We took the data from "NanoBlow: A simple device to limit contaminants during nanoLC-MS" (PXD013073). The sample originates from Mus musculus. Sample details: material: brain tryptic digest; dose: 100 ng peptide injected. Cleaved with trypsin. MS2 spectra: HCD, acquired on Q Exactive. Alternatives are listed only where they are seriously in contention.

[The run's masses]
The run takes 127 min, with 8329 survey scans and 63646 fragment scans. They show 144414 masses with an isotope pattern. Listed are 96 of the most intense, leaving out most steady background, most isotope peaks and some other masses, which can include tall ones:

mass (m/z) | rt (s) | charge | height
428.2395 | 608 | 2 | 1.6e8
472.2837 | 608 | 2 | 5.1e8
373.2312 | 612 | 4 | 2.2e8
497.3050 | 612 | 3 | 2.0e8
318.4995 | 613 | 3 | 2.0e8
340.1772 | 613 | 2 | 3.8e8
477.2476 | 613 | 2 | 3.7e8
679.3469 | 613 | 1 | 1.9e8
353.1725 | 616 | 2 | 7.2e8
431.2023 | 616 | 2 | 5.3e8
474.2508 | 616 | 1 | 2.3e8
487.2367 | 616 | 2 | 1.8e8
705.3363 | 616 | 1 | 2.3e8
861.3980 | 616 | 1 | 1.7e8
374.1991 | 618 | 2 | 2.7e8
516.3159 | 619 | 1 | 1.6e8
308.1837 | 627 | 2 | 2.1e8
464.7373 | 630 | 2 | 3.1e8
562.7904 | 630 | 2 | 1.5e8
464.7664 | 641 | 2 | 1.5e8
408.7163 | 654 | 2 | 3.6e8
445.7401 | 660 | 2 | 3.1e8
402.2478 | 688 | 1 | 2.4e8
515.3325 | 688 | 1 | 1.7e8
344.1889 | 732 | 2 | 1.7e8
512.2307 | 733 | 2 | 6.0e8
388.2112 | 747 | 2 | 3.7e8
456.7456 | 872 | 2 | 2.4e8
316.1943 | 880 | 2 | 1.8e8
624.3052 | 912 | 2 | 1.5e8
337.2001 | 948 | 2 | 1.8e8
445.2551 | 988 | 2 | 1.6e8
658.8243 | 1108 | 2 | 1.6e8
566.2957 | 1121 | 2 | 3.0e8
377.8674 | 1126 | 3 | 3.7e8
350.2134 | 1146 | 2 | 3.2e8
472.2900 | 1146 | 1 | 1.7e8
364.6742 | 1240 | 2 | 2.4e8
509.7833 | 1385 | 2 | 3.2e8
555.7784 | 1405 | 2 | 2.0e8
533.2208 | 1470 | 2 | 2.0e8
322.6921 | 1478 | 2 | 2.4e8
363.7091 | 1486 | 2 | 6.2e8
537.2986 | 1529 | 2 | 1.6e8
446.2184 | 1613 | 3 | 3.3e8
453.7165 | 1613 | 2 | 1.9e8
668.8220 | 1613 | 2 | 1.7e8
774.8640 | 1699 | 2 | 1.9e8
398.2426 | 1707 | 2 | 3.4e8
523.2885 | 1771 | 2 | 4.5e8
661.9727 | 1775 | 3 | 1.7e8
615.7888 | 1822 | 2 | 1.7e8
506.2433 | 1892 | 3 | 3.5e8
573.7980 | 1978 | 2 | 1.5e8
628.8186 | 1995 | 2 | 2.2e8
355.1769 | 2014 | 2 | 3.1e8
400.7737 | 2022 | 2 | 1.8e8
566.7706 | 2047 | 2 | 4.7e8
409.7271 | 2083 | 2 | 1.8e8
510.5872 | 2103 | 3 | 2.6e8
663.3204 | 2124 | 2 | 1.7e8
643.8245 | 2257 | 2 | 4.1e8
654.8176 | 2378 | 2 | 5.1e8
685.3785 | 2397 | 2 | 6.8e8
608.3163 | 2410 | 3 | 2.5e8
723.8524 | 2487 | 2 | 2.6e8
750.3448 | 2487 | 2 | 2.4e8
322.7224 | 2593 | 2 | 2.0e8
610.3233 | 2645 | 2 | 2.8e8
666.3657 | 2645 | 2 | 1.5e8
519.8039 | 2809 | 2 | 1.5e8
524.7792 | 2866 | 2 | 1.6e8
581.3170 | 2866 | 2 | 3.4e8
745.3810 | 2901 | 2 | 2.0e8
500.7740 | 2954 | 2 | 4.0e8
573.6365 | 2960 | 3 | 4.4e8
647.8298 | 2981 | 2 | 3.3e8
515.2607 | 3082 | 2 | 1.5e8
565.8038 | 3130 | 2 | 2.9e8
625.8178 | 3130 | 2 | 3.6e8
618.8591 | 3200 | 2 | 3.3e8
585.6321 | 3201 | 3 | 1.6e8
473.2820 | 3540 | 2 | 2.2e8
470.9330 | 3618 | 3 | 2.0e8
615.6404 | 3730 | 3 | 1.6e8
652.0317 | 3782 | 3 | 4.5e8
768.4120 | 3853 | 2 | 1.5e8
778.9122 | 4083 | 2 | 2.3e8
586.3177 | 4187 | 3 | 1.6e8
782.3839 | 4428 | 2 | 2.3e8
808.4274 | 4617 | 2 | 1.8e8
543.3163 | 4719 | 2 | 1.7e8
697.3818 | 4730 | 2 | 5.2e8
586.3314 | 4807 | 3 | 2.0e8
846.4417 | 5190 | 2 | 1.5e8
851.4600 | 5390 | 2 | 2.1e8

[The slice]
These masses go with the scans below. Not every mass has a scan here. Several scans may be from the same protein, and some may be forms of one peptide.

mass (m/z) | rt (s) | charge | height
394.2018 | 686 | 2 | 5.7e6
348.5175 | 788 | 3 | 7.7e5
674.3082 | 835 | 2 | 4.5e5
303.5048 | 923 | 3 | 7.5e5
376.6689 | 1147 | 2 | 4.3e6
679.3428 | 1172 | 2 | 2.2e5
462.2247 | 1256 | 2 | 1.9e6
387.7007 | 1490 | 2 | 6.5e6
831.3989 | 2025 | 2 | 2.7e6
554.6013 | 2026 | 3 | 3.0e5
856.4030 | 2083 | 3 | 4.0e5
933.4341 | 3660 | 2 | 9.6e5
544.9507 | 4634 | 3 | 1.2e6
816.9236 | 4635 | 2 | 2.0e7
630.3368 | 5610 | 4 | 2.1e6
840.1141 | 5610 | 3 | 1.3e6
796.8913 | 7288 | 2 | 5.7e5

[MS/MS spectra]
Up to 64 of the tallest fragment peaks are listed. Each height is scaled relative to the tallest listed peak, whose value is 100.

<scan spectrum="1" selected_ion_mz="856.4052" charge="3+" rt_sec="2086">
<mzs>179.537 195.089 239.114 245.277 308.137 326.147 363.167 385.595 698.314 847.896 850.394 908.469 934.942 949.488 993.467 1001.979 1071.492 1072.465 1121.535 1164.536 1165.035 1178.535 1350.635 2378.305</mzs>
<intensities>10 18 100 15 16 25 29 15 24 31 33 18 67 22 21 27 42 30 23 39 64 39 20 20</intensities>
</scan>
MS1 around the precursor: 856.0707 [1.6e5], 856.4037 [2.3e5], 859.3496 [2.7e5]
Fragment matches: b2 239.114; b3-H2O 308.137; b3 326.147; b7 698.314; precursor-NH3³⁺ 850.394; y18²⁺ 934.942; y21²⁺ 1071.492; y23²⁺ 1164.536; y23²⁺ isotope 1165.035
Putative peptide: THSVSADPSC(cam)RPGPGGQGPESATWK with an M+1 precursor, 0.60; alternatively something else, 0.40
Protein: Capping protein, Arp2/3 and myosin-I linker protein 2 (Carmil2, Q3V3V9), if the peptide is right

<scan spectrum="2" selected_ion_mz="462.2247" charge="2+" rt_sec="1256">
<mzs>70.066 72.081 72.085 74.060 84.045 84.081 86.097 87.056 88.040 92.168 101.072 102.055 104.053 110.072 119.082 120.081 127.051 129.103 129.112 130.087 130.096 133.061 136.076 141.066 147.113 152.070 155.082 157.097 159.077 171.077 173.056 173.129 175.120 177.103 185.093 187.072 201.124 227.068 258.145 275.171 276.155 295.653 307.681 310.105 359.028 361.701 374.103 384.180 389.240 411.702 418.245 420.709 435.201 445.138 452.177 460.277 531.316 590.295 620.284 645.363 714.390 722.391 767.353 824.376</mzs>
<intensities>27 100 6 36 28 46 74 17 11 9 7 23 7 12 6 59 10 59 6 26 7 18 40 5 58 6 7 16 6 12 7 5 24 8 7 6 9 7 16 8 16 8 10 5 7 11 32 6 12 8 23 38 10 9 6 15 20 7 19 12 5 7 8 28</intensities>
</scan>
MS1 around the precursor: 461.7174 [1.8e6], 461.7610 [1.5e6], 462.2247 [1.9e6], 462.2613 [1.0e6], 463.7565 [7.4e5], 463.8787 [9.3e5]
Fragment matches: immonium V 72.081; immonium Q-NH3 84.045; immonium K-NH3 84.081; immonium Q 101.072; immonium F 120.081; a2 129.103; y1-NH3 130.087; y1 147.113; b2 157.097; y3-NH3 258.145; y3 275.171; y7²⁺ 384.180; y4 435.201; y6 620.284; y7 767.353; y8 824.376
Putative peptide: VGFGQC(cam)AGK, 0.99
Protein: Fumarylacetoacetase (Fah, P35505)

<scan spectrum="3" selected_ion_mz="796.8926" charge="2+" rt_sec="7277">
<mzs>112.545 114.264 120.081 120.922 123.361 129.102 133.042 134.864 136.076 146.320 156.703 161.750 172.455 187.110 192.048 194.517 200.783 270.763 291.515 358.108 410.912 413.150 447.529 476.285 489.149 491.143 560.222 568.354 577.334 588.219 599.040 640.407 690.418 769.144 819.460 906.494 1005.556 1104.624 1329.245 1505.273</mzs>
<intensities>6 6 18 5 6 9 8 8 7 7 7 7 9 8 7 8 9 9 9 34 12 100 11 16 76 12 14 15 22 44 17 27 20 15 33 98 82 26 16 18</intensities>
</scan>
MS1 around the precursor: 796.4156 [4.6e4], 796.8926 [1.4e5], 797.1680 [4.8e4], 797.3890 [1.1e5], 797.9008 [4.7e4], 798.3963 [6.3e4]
Fragment matches: int VS 187.110; b3 358.108; y4 476.285; b4 489.149; a5 560.222; y5 577.334; b5 588.219; y6 690.418; y7 819.460; y8 906.494; y9 1005.556; y10 1104.624
Putative peptide: C(pyrocam)VDMVVSELTSTIR, 0.70; alternatively something else, 0.30
Protein: a variant or close relative of Dynamin-1 (Dnm1, P39053), if the peptide is right

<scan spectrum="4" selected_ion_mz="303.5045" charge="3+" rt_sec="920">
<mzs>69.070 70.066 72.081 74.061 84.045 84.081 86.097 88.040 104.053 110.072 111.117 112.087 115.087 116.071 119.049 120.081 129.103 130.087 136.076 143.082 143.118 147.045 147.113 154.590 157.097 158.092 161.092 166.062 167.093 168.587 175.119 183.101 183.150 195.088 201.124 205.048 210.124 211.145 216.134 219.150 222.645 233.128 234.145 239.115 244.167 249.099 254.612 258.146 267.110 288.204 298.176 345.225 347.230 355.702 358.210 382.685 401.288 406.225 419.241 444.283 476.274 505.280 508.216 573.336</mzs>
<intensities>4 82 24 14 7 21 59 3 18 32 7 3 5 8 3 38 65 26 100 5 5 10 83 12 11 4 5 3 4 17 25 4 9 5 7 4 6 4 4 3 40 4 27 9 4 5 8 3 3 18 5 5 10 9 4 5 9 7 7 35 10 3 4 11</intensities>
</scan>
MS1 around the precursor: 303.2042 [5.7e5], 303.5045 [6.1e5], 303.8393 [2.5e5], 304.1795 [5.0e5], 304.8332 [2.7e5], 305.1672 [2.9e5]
Fragment matches: immonium P 70.066; immonium T 74.061; immonium L/I 86.097; immonium D 88.040; immonium H 110.072; immonium R-NH3 112.087; y1-NH3 158.092; b3²⁺ 168.587; y1 175.119; b5²⁺ 254.612; y2 288.204; y6²⁺ 355.702; y3 401.288; y7²⁺ 406.225; b5 508.216; y5 573.336
Putative peptide: PTHGDIIR, 0.80; alternatively something else, 0.20
Protein: Ornithine aminotransferase, mitochondrial (Oat, P29758), if the peptide is right

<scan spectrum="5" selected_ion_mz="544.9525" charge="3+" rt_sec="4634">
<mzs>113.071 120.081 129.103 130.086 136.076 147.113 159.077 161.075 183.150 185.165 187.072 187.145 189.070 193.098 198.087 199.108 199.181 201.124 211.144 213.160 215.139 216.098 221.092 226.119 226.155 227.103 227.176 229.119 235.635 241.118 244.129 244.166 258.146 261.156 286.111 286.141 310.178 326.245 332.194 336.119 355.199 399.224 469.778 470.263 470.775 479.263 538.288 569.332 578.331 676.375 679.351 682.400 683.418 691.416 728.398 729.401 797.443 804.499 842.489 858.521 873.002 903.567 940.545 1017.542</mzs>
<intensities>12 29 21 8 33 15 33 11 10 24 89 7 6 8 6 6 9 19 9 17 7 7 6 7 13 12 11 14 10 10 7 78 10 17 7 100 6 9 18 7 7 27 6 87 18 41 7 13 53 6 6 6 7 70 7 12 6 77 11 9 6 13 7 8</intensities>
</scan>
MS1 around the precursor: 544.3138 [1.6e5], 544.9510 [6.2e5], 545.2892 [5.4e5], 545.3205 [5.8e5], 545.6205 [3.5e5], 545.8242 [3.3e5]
Fragment matches: y1-H2O 129.103; y1-NH3 130.086; immonium Y 136.076; y1 147.113; a2 161.075; b2 189.070; y2-H2O 226.155; y4²⁺ 235.635; y2 244.166; int GYD 336.119; y3-H2O 355.199; y7²⁺ 399.224; y4 470.263; y5 569.332; y7 797.443
Putative peptide: GMNTLVGYDLVPEPK, 0.99
Protein: Cytochrome c oxidase subunit 5A, mitochondrial (Cox5a, P12787)
Probable second peptide in the scan: DAVLLVFANK, charge 2, m/z 545.32; its peaks: b2 187.072; y2 261.156; b3 286.141; y3 332.194; y4 479.263; y5 578.331; y6 691.416; y7 804.499; y8 903.567

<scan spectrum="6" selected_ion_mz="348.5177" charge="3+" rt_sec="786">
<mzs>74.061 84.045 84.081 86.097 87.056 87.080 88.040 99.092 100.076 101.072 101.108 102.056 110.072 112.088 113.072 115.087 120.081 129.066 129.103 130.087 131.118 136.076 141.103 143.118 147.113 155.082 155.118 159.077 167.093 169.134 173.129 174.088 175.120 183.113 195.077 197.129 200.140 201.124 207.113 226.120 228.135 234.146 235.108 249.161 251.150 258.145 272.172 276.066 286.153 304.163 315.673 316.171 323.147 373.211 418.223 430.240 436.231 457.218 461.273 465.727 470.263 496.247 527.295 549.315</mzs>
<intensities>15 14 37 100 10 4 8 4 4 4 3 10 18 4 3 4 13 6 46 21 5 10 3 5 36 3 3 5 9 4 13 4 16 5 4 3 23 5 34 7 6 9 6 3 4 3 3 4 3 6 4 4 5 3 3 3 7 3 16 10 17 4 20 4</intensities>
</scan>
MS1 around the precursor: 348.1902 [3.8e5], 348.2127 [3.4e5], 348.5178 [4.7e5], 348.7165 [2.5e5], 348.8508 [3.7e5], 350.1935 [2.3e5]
Fragment matches: immonium K-NH3 84.081; immonium L/I 86.097; immonium D 88.040; immonium K 101.108; immonium R-NH3 112.088; y1 175.120; y4-NH3²⁺ 207.113; y2 272.172; y4 430.240; y8-NH3²⁺ 457.218; y8²⁺ 465.727; y5 527.295
Putative peptide: LC(cam)DKPASPR, 0.98
Protein: Disks large homolog 2 (Dlg2, Q91XM9)

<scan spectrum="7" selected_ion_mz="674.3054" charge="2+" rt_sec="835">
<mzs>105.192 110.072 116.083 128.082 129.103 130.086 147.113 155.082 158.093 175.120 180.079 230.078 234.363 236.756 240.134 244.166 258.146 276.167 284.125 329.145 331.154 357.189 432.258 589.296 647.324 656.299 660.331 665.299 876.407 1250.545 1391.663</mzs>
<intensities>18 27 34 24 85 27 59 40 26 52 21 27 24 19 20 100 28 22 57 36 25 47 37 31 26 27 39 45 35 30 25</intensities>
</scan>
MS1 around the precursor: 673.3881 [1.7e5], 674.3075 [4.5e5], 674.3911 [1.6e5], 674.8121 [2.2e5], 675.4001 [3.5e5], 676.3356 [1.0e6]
Fragment matches: b2 155.082; y1-NH3 158.093; y1 175.120; y2 276.167; b3 284.125; y5 589.296; y6 660.331; precursor-H2O²⁺ 665.299; y8 876.407; y12 1250.545
Putative peptide: PGETSSEAPSETR, 0.99
Protein: 1-phosphatidylinositol 4,5-bisphosphate phosphodiesterase beta-1 (Plcb1, Q9Z1B3)

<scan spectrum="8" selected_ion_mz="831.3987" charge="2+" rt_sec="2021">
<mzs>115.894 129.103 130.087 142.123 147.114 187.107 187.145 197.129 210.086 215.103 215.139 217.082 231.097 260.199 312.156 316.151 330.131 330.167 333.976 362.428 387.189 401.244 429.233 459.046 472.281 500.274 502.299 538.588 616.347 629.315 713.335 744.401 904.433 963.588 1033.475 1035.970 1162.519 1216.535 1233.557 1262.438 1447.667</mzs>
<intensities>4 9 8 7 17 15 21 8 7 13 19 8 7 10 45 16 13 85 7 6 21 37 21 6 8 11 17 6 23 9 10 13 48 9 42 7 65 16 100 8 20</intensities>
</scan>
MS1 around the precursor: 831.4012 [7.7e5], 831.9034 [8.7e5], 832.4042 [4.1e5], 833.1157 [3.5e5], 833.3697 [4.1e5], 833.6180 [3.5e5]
Fragment matches: y1-H2O 129.103; y1-NH3 130.087; y1 147.114; int DV-CO 187.107; a2 187.145; b2-H2O 197.129; int DV 215.103; b2 215.139; int TD 217.082; y2 260.199; b3-H2O 312.156; int TDV 316.151; int AEE 330.131; b3 330.167; int TDVA 387.189; b4 429.233; a5 472.281; b5 500.274; y4 502.299; y5 616.347; b6 629.315; y6 744.401; y7 904.433; y8 1033.475; y9 1162.519; y10-NH3 1216.535; y10 1233.557
Putative peptide: LTDVAEEC(cam)QNNQLK, 0.99
Protein: 1-phosphatidylinositol 4,5-bisphosphate phosphodiesterase beta-1 (Plcb1, Q9Z1B3)

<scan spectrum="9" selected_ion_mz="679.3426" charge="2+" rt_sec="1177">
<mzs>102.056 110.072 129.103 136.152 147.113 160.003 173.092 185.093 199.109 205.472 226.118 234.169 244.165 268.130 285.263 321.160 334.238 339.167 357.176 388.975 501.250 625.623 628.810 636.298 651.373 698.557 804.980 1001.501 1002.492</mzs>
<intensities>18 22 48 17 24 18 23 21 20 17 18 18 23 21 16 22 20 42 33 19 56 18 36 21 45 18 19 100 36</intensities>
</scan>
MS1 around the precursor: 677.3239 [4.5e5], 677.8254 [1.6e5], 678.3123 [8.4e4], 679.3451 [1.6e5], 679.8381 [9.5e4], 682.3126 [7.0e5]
Fragment matches: -
Putative peptide: unknown

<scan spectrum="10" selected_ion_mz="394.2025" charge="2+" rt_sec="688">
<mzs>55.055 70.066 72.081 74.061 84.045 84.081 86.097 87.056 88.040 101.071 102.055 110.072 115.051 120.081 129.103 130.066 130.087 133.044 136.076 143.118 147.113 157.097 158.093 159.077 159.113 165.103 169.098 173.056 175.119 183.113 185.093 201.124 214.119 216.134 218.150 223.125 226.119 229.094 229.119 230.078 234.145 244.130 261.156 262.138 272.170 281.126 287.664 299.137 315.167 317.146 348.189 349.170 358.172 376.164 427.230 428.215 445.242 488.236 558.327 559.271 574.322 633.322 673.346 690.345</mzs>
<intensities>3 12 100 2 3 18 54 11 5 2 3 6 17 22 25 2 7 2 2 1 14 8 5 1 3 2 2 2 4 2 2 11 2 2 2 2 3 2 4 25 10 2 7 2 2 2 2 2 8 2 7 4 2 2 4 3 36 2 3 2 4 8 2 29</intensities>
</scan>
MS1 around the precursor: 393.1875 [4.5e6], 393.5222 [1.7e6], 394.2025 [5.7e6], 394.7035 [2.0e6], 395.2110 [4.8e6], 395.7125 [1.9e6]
Fragment matches: immonium P 70.066; immonium K-NH3 84.081; immonium L/I 86.097; a2 87.056; immonium D 88.040; b2 115.051; y1-H2O 129.103; y1-NH3 130.087; y1 147.113; y4-H2O²⁺ 214.119; y4²⁺ 223.125; b3 230.078; y2-NH3 244.130; y2 261.156; int PSN-H2O 281.126; int PSN 299.137; y3 348.189; y4-H2O 427.230; y4-NH3 428.215; y4 445.242; y5 558.327
Putative peptide: GGDLPSNK, 0.99
Protein: Neurofascin (Nfasc, Q810U3)

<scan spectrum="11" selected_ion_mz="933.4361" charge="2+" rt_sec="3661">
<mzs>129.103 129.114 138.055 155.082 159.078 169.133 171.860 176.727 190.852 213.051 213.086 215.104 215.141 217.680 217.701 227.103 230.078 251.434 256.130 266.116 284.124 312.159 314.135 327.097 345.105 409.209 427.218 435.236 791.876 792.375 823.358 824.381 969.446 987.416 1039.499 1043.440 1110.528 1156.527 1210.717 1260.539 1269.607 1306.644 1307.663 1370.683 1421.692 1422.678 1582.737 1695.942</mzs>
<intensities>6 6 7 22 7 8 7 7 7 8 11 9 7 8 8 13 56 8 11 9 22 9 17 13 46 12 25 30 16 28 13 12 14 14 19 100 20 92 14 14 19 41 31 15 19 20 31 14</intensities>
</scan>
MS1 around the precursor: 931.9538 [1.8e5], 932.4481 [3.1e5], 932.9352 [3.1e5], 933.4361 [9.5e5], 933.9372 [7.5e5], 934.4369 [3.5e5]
Fragment matches: immonium R 129.114; b2 155.082; int PD 213.086; int TI 215.141; int PE 227.103; a3 256.130; b3-H2O 266.116; b3 284.124; int PDT 314.135; int PDTI 427.218; y3 435.236; y14²⁺ 791.876; y14²⁺ isotope 792.375; y7 823.358; y9 1043.440; y10 1156.527; y11 1269.607; y14 1582.737
Putative peptide: GPEPDTIIGYSGEDYPR, 0.99
Protein: a variant or close relative of Neurofascin (Nfasc, Q810U3)

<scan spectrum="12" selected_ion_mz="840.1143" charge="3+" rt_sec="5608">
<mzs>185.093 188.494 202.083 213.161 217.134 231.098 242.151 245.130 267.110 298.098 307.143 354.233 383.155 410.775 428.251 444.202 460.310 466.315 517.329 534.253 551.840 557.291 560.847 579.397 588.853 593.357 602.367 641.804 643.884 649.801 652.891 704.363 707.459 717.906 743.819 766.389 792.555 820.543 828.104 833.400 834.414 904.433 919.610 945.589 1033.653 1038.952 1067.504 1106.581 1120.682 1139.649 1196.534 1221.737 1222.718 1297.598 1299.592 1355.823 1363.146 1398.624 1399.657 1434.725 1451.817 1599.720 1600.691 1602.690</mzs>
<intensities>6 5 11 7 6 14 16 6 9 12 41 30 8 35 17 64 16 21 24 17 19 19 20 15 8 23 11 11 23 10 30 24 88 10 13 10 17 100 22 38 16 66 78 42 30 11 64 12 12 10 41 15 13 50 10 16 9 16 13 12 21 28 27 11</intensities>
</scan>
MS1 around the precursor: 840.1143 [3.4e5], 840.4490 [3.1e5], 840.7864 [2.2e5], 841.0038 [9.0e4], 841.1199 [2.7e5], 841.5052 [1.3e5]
Fragment matches: int NS 202.083; int LV 213.161; int TE 231.098; int LQ 242.151; int HC(cam) 298.098; y2 307.143; b6²⁺ 354.233; b7²⁺ 410.775; y3 444.202; b8²⁺ 460.310; b4 466.315; b9²⁺ 517.329; y8²⁺ 534.253; b10-H2O²⁺ 551.840; y4 557.291; b10²⁺ 560.847; b5 579.397; b11-H2O²⁺ 602.367; b12-H2O²⁺ 652.891; y5 704.363; b6 707.459; b13-NH3²⁺ 717.906; b7 820.543; y6 833.400; y7 904.433; b8 919.610; b9 1033.653; y8 1067.504; b19²⁺ 1106.581; b10 1120.682; y9 1196.534; b11 1221.737; y10 1297.598; y11 1398.624; b13 1451.817; y13 1599.720
Putative peptide: RPLVLQLVNSTTEYAEFLHC(cam)K, 0.99
Protein: Dynamin-1 (Dnm1, P39053)

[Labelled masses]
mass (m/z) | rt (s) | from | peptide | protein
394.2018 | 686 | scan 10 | GGDLPSNK | Nfasc
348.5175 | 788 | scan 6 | LC(cam)DKPASPR | Dlg2
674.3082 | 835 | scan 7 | PGETSSEAPSETR | Plcb1
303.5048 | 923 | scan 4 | PTHGDIIR (uncertain) | Oat, if the peptide is right
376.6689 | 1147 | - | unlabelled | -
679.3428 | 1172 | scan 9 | unlabelled | -
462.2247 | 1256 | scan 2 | VGFGQC(cam)AGK | Fah
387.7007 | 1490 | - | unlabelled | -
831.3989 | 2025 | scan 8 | LTDVAEEC(cam)QNNQLK | Plcb1
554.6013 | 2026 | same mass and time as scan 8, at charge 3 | LTDVAEEC(cam)QNNQLK | Plcb1
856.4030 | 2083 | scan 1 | THSVSADPSC(cam)RPGPGGQGPESATWK with an M+1 precursor (uncertain) | Carmil2, if the peptide is right
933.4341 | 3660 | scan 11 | GPEPDTIIGYSGEDYPR | a variant or close relative of Nfasc
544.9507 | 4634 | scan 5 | GMNTLVGYDLVPEPK | Cox5a
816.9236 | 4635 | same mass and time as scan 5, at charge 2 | GMNTLVGYDLVPEPK | Cox5a
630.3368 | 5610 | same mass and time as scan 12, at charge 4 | RPLVLQLVNSTTEYAEFLHC(cam)K | Dnm1
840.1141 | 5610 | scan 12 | RPLVLQLVNSTTEYAEFLHC(cam)K | Dnm1
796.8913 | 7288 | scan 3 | C(pyrocam)VDMVVSELTSTIR (uncertain) | a variant or close relative of Dnm1, if the peptide is right

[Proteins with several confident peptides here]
- Scans 7 and 8: 2 peptides of 1-phosphatidylinositol 4,5-bisphosphate phosphodiesterase beta-1 (Plcb1, Q9Z1B3). These scans cover residues 844-856 and 1042-1055 of its 1216 residues.
- Scans 10 and 11: 2 peptides of Neurofascin (Nfasc, Q810U3) or of its close relatives.